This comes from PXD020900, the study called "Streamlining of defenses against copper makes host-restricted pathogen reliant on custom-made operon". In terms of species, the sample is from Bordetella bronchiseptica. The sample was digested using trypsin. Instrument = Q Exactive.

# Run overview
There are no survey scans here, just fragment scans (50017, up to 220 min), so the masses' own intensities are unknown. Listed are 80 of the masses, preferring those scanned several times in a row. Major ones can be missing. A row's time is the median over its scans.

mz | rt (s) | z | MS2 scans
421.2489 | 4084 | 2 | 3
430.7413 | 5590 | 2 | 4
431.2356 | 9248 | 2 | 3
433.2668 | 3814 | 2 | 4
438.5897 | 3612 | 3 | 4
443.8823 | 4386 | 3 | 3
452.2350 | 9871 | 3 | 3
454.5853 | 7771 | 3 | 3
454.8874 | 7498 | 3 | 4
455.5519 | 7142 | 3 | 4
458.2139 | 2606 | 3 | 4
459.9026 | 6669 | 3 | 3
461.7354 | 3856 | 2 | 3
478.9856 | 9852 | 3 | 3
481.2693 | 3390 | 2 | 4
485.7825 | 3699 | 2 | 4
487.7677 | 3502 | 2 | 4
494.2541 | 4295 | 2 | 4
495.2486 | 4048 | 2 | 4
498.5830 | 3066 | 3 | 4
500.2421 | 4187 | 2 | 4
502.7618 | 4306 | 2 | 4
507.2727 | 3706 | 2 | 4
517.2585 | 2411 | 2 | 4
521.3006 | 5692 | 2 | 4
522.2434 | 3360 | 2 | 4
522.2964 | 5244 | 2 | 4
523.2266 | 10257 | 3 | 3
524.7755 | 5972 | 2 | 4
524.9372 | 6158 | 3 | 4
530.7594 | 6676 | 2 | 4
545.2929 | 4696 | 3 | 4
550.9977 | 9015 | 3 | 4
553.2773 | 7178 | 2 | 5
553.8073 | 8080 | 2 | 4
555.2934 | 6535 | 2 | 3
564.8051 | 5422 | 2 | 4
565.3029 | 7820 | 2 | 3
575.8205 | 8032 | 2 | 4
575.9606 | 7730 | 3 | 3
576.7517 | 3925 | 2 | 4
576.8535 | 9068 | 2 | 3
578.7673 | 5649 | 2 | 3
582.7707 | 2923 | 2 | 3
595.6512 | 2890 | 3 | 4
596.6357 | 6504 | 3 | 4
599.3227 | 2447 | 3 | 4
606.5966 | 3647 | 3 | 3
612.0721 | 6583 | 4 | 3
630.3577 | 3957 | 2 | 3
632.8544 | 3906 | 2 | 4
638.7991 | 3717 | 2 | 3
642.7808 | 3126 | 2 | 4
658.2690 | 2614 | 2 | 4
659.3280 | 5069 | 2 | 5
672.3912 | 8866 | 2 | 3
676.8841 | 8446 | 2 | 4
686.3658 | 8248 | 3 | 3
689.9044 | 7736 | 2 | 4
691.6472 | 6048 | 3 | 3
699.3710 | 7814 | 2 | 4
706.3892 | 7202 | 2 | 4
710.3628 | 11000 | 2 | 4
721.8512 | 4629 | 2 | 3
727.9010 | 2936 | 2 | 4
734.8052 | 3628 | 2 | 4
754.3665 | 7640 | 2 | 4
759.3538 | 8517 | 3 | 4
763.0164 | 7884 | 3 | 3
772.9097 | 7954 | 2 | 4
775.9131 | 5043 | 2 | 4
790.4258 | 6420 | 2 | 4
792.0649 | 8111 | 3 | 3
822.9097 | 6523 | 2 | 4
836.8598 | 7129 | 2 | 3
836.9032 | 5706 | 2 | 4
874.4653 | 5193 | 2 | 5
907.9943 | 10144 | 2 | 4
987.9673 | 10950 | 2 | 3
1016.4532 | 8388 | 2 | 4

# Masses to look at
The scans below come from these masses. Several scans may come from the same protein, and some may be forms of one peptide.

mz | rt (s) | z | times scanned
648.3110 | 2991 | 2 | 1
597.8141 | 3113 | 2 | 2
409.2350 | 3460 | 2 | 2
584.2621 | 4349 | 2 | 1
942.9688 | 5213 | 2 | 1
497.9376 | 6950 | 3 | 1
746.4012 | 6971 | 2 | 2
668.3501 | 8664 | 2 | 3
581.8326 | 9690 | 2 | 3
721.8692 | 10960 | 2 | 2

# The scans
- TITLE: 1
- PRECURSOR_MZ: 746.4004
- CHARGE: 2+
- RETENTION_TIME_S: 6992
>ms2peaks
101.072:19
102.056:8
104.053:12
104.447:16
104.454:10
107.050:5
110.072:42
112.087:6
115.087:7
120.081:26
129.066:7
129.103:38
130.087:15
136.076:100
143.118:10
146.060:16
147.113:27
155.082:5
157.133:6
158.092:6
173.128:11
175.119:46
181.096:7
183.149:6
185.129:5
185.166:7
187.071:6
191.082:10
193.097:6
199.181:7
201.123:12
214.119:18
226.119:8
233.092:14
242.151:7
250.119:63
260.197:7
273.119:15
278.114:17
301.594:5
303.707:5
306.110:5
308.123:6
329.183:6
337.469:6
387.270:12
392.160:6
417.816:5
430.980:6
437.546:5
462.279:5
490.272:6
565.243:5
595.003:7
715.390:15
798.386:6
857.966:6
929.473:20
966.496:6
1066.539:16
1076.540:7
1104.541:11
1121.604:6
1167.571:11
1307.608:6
Candidate: RYGLPQPYEQLK, probability 90%
Annotation:
y1	147.113
y2	260.197
b4	490.272
b6	715.390
b9	1104.541
y1-H2O	129.103
y1-NH3	130.087
a4	462.279
Imm-Q	101.072
Imm-E	102.056
Imm-R-NH3	112.087
Imm-Y	136.076

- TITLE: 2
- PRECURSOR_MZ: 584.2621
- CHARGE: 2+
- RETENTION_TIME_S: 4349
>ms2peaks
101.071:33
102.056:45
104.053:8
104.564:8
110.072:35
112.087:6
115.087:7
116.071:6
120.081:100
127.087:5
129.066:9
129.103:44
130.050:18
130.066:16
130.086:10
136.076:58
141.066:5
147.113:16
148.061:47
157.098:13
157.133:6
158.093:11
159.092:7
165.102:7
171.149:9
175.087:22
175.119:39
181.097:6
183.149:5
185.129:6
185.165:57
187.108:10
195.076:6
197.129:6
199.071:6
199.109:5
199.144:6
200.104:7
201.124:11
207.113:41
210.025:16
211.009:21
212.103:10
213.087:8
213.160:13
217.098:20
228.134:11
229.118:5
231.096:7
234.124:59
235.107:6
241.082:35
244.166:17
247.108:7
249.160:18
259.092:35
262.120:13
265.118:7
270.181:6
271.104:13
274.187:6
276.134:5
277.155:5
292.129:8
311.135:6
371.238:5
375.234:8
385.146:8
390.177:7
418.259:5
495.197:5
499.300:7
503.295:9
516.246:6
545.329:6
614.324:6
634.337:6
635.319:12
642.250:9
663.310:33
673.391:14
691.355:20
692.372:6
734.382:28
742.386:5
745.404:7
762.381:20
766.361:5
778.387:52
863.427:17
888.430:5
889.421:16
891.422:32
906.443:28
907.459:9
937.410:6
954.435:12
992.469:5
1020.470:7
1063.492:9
Candidate: REETFVEEE, probability 99%
Annotation:
y1	148.061
b4	516.246
b5	663.310
b6	762.381
b7	891.422
b8	1020.470
y1-H2O	130.050
y2-H2O	259.092
a5	635.319
a6	734.382
a7	863.427
a8	992.469
Imm-E	102.056
Imm-R-NH3	112.087
Imm-F	120.081
Further peaks fit a co-eluting peptide: NFQSGMQTVR (2+), giving y1 175.119, b2 262.120, y2 274.187, y3 375.234, b3 390.177, y4 503.295, y5 634.337, y6 691.355, y7 778.387, y8 906.443

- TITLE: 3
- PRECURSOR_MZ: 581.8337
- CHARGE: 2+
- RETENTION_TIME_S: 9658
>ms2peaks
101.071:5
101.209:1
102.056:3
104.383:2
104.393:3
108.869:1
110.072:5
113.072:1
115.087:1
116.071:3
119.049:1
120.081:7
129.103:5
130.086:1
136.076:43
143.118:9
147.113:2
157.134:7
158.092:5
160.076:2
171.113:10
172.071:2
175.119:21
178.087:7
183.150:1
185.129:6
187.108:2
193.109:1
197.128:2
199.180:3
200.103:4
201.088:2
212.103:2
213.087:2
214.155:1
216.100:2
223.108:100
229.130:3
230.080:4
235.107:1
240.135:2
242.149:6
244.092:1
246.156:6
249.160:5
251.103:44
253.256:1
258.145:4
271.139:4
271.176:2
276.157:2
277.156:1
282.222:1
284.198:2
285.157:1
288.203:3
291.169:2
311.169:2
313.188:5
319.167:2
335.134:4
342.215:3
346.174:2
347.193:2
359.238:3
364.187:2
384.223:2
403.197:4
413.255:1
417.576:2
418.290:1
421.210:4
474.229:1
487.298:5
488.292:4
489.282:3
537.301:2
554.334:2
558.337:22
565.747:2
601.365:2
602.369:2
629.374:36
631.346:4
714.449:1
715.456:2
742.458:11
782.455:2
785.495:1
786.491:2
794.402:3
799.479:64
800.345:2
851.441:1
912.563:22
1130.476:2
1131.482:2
Candidate: SYIGLAAQLAR, probability 99%
Annotation:
y1	175.119
y2	246.156
y3	359.238
y4	487.298
y5	558.337
y6	629.374
y7	742.458
y8	799.479
y9	912.563
b2	251.103
b3	364.187
b4	421.210
y1-NH3	158.092
y2-NH3	229.130
y3-NH3	342.215
y8-NH3	782.455
b3-H2O	346.174
b4-H2O	403.197
a2	223.108
int IG-CO	143.118
int LA-CO	157.134
int IG	171.113
int LA	185.129
int AQ	200.103
int QL-CO	214.155
int QL	242.149
int YI-CO	249.160
int AAQ	271.139
int YI	277.156
int IGL	284.198
int AQL	313.188
int LAAQ	384.223
Imm-Q	101.071
Imm-Y	136.076

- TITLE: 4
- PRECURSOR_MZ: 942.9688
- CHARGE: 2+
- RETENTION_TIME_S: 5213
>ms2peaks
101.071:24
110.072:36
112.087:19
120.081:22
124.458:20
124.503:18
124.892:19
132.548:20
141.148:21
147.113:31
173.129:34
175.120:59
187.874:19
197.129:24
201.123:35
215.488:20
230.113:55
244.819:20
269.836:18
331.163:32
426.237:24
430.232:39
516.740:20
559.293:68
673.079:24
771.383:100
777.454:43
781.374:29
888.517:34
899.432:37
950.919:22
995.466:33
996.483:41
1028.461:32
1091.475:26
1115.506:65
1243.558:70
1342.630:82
Candidate: VTTQIVQSEQPDGAQQR, probability 90%
Annotation:
y1	175.120
y5	559.293
y7	771.383
y8	899.432
y9	1028.461
y10	1115.506
y11	1243.558
y12	1342.630
b2	201.123
b4	430.232
a2	173.129
int TQ	230.113
int TTQ	331.163
Imm-Q	101.071
Imm-R-NH3	112.087

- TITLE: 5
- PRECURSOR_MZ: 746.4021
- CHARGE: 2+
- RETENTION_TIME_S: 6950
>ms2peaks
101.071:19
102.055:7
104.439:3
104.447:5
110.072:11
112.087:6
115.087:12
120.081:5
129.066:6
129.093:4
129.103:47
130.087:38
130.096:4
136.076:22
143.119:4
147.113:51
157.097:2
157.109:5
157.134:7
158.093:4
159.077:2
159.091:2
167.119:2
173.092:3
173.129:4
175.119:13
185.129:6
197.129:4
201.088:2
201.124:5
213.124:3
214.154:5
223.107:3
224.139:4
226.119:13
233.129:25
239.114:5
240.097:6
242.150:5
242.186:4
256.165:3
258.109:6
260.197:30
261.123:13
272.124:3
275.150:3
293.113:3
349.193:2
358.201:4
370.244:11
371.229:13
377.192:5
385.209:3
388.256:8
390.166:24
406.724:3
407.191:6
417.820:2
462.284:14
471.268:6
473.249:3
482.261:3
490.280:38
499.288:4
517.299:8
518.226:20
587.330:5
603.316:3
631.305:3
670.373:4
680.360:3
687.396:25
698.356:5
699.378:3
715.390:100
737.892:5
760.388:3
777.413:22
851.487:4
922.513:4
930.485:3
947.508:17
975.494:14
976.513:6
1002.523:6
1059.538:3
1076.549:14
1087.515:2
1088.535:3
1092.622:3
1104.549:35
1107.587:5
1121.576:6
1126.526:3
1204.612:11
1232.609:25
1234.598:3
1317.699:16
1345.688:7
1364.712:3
The same precursor as scan 1. Shared peaks include that scan's b4, b6, b9, y1 and y2.
Candidate: RYGLPQPYEQLK, probability 99%
Annotation:
y1	147.113
y2	260.197
y3	388.256
y4	517.299
y5	680.360
y6	777.413
y8	1002.523
b3	377.192
b4	490.280
b5	587.330
b6	715.390
b6^2+	358.201
b7^2+	406.724
b8	975.494
b9	1104.549
b10	1232.609
b11	1345.688
y1-H2O	129.103
y1-NH3	130.087
y2-H2O	242.186
y3-H2O	370.244
y3-NH3	371.229
y4-H2O	499.288
y6-NH3	760.388
y11-H2O	1317.699
b4-NH3	473.249
b6-NH3	698.356
b9-NH3	1087.515
a4	462.284
a6	687.396
a8	947.508
a9	1076.549
a10	1204.612
precursor-NH3^2+	737.892
int QL-CO	214.154
int PQ	226.119
int PY-CO	233.129
int EQ-H2O	240.097
int QL	242.150
int EQ	258.109
int PY	261.123
int YE	293.113
int PYE	390.166
int QPYE	518.226
int PYEQL	631.305
Imm-Q	101.071
Imm-E	102.055
Imm-R-NH3	112.087
Imm-Y	136.076

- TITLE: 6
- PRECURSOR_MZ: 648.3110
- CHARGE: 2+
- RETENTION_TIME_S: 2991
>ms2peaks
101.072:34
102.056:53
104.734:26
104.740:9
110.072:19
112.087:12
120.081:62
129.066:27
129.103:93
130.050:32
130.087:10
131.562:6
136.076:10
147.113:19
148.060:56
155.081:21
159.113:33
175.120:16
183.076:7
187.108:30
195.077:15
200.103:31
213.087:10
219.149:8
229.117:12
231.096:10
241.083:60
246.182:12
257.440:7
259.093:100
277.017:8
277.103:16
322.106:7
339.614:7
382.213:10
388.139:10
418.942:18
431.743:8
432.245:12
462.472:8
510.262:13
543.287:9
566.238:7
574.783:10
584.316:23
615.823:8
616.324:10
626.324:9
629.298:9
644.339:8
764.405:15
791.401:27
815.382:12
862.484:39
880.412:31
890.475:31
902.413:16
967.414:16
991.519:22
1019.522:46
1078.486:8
Compared with scan 2, this peptide measures about 128.10 Da heavier. Recurring here: scan 2's y1. Shifted by that mass: that scan's b4 to 644.339 (b5 here), b5 to 791.401 (b6 here), b6 to 890.475 (b7 here), b7 to 1019.522 (b8 here).
Candidate: KREETFVEEE, probability 99%
Annotation:
y1	148.060
y2	277.103
b4	543.287
b5	644.339
b6	791.401
b7	890.475
b8	1019.522
b8^2+	510.262
b9^2+	574.783
y1-H2O	130.050
y2-H2O	259.093
y3-H2O	388.139
b5-H2O	626.324
a7	862.484
a8	991.519
Imm-E	102.056
Imm-R-NH3	112.087
Imm-F	120.081

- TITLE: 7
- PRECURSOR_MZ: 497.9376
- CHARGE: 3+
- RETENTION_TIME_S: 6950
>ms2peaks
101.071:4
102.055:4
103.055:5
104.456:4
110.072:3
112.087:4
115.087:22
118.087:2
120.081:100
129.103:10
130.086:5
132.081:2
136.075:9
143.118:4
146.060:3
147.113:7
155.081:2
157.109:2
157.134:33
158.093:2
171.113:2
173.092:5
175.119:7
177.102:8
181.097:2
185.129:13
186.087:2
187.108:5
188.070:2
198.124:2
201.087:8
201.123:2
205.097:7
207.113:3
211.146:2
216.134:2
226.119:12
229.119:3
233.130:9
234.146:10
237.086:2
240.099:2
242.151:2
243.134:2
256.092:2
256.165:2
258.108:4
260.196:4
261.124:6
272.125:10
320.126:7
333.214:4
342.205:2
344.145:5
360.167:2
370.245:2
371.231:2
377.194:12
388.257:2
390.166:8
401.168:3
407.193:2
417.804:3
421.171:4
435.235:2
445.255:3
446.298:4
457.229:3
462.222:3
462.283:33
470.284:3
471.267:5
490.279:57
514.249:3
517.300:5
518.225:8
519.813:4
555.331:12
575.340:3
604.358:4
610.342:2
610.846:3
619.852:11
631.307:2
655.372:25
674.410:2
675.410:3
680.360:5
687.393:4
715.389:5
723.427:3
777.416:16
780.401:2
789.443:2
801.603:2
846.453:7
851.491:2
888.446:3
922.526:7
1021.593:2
The same neutral mass as scan 5, at another charge and at about the same time. The peaks in common include scan 5's b4, b6, y1, y2, y3, y4, y5 and y6.
Candidate: RYGLPQPYEQLK, probability 99%
Annotation:
y1	147.113
y2	260.196
y3	388.257
y4	517.300
y5	680.360
y6	777.416
b3	377.194
b4	490.279
b6	715.389
y1-H2O	129.103
y1-NH3	130.086
y3-H2O	370.245
y3-NH3	371.231
y7-NH3	888.446
b3-NH3	360.167
a4	462.283
a6	687.393
Imm-Q	101.071
Imm-E	102.055
Imm-R-NH3	112.087
Imm-Y	136.075

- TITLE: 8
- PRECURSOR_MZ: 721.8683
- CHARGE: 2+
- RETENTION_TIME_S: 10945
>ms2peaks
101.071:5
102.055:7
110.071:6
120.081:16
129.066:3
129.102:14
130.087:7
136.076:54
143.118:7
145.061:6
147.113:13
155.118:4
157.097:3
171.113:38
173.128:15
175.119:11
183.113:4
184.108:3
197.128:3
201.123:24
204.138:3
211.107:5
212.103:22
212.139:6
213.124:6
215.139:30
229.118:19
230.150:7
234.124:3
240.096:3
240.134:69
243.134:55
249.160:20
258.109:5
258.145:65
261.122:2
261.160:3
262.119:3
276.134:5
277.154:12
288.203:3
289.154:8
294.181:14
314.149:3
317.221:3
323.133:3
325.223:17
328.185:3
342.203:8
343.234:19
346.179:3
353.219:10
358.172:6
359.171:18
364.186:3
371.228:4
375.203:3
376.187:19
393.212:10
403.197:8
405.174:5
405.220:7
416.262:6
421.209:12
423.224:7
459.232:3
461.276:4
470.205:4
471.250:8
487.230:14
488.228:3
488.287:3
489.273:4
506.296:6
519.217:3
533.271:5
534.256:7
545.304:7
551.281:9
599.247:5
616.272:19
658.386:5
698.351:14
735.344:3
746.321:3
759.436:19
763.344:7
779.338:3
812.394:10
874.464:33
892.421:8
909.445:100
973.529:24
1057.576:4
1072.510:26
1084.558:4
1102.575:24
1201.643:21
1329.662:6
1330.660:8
Candidate: IGSLYPNFQEFK, probability 99%
Annotation:
y1	147.113
y2	294.181
y3	423.224
y4	551.281
y5	698.351
y6	812.394
y7	909.445
y8	1072.510
b2	171.113
b3	258.145
b4	371.228
y1-H2O	129.102
y1-NH3	130.087
y2-NH3	277.154
y4-H2O	533.271
y4-NH3	534.256
y7-NH3	892.421
b3-H2O	240.134
b4-H2O	353.219
a2	143.118
a3	230.150
a4	343.234
int GS	145.061
int SL-CO	173.128
int SL-H2O	183.113
int PN-CO	184.108
int SL	201.123
int PN	212.103
int NF-CO	234.124
int QE-H2O	240.096
int QE	258.109
int YP	261.122
int NF	262.119
int FQ	276.134
int SLY-H2O	346.179
int PNF	359.171
int SLY	364.186
int FQE	405.174
int GSLY	421.209
int PNFQ	487.230
int NFQE	519.217
int PNFQE	616.272
int PNFQEF	763.344
Imm-Q	101.071
Imm-E	102.055
Imm-F	120.081
Imm-Y	136.076

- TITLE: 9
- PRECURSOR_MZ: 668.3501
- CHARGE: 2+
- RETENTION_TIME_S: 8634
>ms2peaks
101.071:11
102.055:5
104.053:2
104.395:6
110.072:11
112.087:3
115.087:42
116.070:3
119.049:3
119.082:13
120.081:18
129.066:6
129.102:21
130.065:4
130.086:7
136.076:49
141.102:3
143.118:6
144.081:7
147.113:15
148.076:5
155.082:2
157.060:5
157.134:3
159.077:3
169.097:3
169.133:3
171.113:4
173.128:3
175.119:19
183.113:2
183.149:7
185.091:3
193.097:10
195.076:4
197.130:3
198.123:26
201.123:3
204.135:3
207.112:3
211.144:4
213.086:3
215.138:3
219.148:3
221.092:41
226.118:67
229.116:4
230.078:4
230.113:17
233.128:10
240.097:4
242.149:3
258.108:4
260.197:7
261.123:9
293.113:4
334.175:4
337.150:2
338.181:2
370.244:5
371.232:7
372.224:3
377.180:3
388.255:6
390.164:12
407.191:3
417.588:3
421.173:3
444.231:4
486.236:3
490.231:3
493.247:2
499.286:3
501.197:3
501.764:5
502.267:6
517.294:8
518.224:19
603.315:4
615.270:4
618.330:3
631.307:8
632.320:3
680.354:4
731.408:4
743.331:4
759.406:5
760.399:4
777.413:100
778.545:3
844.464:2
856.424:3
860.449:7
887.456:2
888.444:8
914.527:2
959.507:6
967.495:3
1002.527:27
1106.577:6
Compared with scan 1, the neutral mass is about 156.10 Da lighter. Shared peaks include that scan's y1 and y2. Shifted by that mass: that scan's b4 to 334.175 (b3 here).
Candidate: YGLPQPYEQLK, probability 99%
Annotation:
y1	147.113
y2	260.197
y3	388.255
y4	517.294
y5	680.354
y6	777.413
y8	1002.527
y8^2+	501.764
b2	221.092
b3	334.175
y1-H2O	129.102
y1-NH3	130.086
y3-H2O	370.244
y3-NH3	371.232
y4-H2O	499.286
y6-H2O	759.406
y7-H2O	887.456
y7-NH3	888.444
y7-H2O^2+	444.231
y8-NH3^2+	493.247
a2	193.097
int PYE	390.164
int YEQ	421.173
int PQPY	486.236
int QPYE	518.224
int PYEQL	631.307
int PQPYEQ	743.331
Imm-Q	101.071
Imm-E	102.055
Imm-Y	136.076
y8^2+ iso1	502.267

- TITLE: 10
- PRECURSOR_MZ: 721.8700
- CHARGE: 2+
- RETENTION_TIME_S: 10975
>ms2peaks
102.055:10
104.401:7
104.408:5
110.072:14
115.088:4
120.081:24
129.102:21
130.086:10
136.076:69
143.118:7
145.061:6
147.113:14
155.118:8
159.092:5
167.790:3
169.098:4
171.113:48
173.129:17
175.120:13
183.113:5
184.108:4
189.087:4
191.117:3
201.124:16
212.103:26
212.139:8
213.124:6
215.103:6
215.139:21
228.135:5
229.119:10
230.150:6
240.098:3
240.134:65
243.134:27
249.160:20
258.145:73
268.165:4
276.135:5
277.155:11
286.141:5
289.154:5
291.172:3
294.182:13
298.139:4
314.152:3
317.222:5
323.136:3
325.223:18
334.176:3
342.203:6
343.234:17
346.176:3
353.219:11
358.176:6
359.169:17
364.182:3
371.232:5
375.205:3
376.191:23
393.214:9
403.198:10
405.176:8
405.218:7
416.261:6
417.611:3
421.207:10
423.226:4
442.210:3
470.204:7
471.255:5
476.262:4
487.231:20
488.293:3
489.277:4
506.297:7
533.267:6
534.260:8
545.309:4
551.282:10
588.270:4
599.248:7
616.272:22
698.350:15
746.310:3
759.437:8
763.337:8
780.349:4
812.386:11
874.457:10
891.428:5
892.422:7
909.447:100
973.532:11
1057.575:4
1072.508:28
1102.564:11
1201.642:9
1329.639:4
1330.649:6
The same precursor as scan 8. Shared peaks include scan 8's y1, y2, y3, y4, y5, y6, y7 and y8.
Candidate: IGSLYPNFQEFK, probability 99%
Annotation:
y1	147.113
y2	294.182
y3	423.226
y4	551.282
y5	698.350
y6	812.386
y7	909.447
y8	1072.508
y11	1329.639
b2	171.113
b3	258.145
b4	371.232
y1-H2O	129.102
y1-NH3	130.086
y2-NH3	277.155
y3-H2O	405.218
y4-H2O	533.267
y4-NH3	534.260
y7-H2O	891.428
y7-NH3	892.422
b3-H2O	240.134
b4-H2O	353.219
a2	143.118
a3	230.150
a4	343.234
int GS	145.061
int SL-CO	173.129
int SL-H2O	183.113
int PN-CO	184.108
int SL	201.124
int PN	212.103
int FQ	276.135
int PNF	359.169
int FQE	405.176
int GSLY	421.207
int PNFQ	487.231
int PNFQE	616.272
int PNFQEF	763.337
Imm-E	102.055
Imm-F	120.081
Imm-Y	136.076
y11 iso1	1330.649

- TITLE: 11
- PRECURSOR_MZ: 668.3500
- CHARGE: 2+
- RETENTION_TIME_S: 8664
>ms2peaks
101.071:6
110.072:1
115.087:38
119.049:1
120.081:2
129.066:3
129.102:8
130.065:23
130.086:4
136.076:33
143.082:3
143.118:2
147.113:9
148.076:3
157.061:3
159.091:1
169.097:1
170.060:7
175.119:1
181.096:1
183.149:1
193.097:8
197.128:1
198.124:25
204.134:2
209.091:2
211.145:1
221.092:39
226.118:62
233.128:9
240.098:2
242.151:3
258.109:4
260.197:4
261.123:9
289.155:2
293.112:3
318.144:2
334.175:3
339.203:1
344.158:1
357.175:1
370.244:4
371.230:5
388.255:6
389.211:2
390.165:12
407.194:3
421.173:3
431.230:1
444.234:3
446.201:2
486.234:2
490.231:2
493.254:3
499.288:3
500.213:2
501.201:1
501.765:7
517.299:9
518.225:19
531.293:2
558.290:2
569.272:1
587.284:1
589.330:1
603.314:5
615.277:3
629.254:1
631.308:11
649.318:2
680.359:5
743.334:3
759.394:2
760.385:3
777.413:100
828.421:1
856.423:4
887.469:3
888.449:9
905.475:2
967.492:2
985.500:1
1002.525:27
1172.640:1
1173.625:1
The same precursor as scan 9. Recurring here: that scan's y1, y2, y3, y4, y5, y6, y8 and y8^2+.
Candidate: YGLPQPYEQLK, probability 99%
Annotation:
y1	147.113
y2	260.197
y3	388.255
y4	517.299
y5	680.359
y6	777.413
y6^2+	389.211
y7	905.475
y8	1002.525
y8^2+	501.765
y10	1172.640
b2	221.092
b3	334.175
b4	431.230
y1-H2O	129.102
y1-NH3	130.086
y3-H2O	370.244
y3-NH3	371.230
y4-H2O	499.288
y6-NH3	760.385
y7-H2O	887.469
y7-NH3	888.449
y7-H2O^2+	444.234
y8-NH3	985.500
y8-NH3^2+	493.254
a2	193.097
int LP-CO	183.149
int PQ-CO	198.124
int LP	211.145
int PQ	226.118
int PY-CO	233.128
int EQ-H2O	240.098
int QL	242.151
int EQ	258.109
int PY	261.123
int YE	293.112
int LPQ	339.203
int PYE	390.165
int YEQ	421.173
int PQPY	486.234
int QPYE	518.225
int PQPYE	615.277
int PYEQL	631.308
int PQPYEQ	743.334
Imm-Q	101.071
Imm-Y	136.076

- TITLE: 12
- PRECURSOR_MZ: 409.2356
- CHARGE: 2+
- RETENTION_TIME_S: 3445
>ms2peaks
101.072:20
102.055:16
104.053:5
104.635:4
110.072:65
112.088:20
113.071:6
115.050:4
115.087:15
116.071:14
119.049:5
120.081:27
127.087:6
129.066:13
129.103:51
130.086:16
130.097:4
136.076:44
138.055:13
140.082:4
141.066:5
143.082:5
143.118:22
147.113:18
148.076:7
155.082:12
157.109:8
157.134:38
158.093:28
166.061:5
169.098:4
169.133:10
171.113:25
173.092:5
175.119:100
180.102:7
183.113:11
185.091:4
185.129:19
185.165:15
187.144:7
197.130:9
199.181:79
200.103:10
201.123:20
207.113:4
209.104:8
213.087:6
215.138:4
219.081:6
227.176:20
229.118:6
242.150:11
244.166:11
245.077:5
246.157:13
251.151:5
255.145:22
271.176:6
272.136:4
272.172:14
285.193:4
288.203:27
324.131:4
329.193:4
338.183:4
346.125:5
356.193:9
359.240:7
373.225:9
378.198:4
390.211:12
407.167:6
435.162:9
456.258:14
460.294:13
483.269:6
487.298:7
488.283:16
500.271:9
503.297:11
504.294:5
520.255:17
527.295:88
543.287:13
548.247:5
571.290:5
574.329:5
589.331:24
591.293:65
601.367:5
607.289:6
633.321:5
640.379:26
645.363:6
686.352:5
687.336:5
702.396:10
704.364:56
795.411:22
Candidate: LLAM(+15.99)TPR, probability 99%
Annotation:
y1	175.119
y2	272.172
y4	520.255
y5	591.293
b2	227.176
y1-H2O	157.109
y1-NH3	158.093
y2-NH3	255.145
y3-NH3	356.193
y4-CH4SO	456.258
y5-CH4SO	527.295
y6-CH4SO	640.379
a2	199.181
Imm-M	104.053
Imm-R-NH3	112.088

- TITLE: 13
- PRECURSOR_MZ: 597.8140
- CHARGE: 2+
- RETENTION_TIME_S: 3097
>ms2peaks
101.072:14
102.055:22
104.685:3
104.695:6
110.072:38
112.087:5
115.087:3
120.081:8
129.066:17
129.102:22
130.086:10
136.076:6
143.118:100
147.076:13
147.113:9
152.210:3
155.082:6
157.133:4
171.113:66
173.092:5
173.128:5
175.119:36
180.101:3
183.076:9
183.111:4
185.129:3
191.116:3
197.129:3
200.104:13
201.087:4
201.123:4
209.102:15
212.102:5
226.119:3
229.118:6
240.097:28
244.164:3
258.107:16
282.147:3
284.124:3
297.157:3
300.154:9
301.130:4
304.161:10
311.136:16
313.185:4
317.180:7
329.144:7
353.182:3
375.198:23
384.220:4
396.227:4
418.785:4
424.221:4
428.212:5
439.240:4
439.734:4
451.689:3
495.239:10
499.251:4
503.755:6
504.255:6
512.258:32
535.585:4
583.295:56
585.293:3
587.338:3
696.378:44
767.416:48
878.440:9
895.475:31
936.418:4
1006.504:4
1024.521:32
Candidate: AVEQALAHAER, probability 99%
Annotation:
y1	175.119
y2	304.161
y3	375.198
y4	512.258
y5	583.295
y6	696.378
y7	767.416
y8	895.475
y9	1024.521
b2	171.113
b3	300.154
b4	428.212
b5	499.251
y8-NH3	878.440
y8-H2O^2+	439.240
y9-H2O	1006.504
y9-H2O^2+	503.755
b3-H2O	282.147
a2	143.118
int AL-CO	157.133
int AE-CO	173.092
int AE-H2O	183.076
int AL	185.129
int QA	200.104
int AE	201.087
int VE-CO	201.123
int AH	209.102
int VE	229.118
int EQ-H2O	240.097
int EQ	258.107
int EQA-H2O	311.136
int QAL	313.185
int EQA	329.144
Imm-Q	101.072
Imm-E	102.055
Imm-H	110.072
Imm-R-NH3	112.087
y9-H2O^2+ iso1	504.255

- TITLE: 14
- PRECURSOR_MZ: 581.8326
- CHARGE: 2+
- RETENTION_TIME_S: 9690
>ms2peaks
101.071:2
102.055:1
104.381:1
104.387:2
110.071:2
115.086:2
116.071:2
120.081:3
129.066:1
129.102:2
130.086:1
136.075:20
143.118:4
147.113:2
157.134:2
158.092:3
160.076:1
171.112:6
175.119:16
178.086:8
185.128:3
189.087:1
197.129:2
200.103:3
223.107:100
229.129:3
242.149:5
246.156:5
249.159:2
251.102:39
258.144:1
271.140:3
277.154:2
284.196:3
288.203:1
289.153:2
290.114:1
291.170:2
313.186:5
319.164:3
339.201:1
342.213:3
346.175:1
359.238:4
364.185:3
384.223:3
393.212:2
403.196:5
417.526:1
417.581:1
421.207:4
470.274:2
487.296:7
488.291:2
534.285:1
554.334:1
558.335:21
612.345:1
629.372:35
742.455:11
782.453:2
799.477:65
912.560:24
Same precursor as scan 3. Shared peaks include that scan's y2, y3, y4, y5, y6, y7, y8 and y9.
Candidate: SYIGLAAQLAR, probability 99%
Annotation:
y1	175.119
y2	246.156
y3	359.238
y4	487.296
y5	558.335
y6	629.372
y7	742.455
y8	799.477
y9	912.560
b2	251.102
b3	364.185
b4	421.207
y1-NH3	158.092
y2-NH3	229.129
y3-NH3	342.213
y4-NH3	470.274
y6-NH3	612.345
y8-NH3	782.453
b3-H2O	346.175
b4-H2O	403.196
a2	223.107
a4	393.212
int IG-CO	143.118
int LA-CO	157.134
int IG	171.112
int LA	185.128
int AQ	200.103
int QL	242.149
int YI-CO	249.159
int AAQ	271.140
int YI	277.154
int IGL	284.196
int AQL	313.186
int LAAQ	384.223
Imm-Q	101.071
Imm-Y	136.075

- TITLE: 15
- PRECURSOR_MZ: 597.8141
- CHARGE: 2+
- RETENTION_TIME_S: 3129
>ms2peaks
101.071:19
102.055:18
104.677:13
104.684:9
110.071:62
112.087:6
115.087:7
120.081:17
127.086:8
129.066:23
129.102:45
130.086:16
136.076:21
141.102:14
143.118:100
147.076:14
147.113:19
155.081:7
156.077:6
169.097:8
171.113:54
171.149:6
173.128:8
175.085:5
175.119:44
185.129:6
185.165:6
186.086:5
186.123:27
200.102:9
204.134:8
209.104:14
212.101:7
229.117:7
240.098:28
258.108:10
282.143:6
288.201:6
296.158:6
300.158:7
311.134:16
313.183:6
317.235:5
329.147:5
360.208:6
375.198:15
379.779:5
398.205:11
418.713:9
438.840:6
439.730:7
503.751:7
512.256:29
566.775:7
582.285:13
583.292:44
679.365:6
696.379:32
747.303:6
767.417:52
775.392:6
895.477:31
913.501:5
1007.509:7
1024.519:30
The same precursor as scan 13. The peaks in common include that scan's y1, y3, y4, y5, y6, y7, y8 and y9.
Candidate: AVEQALAHAER, probability 99%
Annotation:
y1	175.119
y3	375.198
y4	512.256
y5	583.292
y6	696.379
y7	767.417
y8	895.477
y9	1024.519
b2	171.113
b3	300.158
y8-NH3^2+	439.730
y9-H2O^2+	503.751
b3-H2O	282.143
a2	143.118
int AL	185.129
int QA	200.102
int AH	209.104
int VE	229.117
int EQ-H2O	240.098
int EQ	258.108
int EQA-H2O	311.134
int EQA	329.147
Imm-Q	101.071
Imm-E	102.055
Imm-H	110.071
Imm-R-NH3	112.087

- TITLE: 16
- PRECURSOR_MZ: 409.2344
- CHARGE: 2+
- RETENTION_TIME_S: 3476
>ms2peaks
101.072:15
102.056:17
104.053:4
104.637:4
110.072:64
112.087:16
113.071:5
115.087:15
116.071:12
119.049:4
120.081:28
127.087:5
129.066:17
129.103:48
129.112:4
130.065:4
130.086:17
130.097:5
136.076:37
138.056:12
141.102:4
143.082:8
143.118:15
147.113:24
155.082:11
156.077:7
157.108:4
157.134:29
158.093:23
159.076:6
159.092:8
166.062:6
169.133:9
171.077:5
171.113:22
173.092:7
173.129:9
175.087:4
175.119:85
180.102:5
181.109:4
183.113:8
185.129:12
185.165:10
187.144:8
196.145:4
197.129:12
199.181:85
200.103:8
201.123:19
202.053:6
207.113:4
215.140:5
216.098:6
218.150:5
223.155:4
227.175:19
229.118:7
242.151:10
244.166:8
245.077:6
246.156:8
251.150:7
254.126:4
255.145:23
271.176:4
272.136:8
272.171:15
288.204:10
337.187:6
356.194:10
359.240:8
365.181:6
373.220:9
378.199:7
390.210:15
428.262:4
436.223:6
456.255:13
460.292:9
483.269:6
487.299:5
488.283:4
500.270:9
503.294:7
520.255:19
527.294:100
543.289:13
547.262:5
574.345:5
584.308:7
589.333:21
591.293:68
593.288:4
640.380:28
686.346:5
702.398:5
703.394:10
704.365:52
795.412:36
The same precursor as scan 12. The peaks in common include that scan's b2, y1, y2, y4 and y5.
Candidate: LLAM(+15.99)TPR, probability 99%
Annotation:
y1	175.119
y2	272.171
y3	373.220
y4	520.255
y5	591.293
b2	227.175
y1-H2O	157.108
y1-NH3	158.093
y2-NH3	255.145
y3-NH3	356.194
y4-CH4SO	456.255
y5-CH4SO	527.294
y6-CH4SO	640.380
a2	199.181
Imm-M	104.053
Imm-R-NH3	112.087
Imm-R	129.112

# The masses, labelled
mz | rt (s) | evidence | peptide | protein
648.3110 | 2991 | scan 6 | KREETFVEEE | Membrane protein (A0A0H3LS07)
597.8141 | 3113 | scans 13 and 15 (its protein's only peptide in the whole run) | AVEQALAHAER | hydroxymethylpyrimidine kinase (A0ABR4RIQ9) (rests on one peptide)
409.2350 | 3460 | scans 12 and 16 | LLAM(+15.99)TPR | purB
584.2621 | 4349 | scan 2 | REETFVEEE | Membrane protein (A0A0H3LS07)
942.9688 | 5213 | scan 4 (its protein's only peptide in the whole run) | VTTQIVQSEQPDGAQQR | histidine kinase (A0ABR4RFM2) (rests on one peptide)
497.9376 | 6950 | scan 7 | RYGLPQPYEQLK | purB
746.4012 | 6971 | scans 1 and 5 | RYGLPQPYEQLK | purB
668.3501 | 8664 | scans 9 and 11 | YGLPQPYEQLK | purB
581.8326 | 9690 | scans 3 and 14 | SYIGLAAQLAR | purB
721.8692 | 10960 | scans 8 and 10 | IGSLYPNFQEFK | Membrane protein (A0A0H3LS07)

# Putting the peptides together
- Scans 1, 3, 5, 7, 9, 11, 12, 14 and 16: 4 peptides of Adenylosuccinate lyase (purB, A0ABR4RCY5). These scans cover residues 398-409 and 439-456 of its 458 residues.
- Scans 2, 6, 8 and 10: 3 peptides of Membrane protein (BB4222, A0A0H3LS07). These scans cover residues 236-247 and 492-501 of its 501 residues.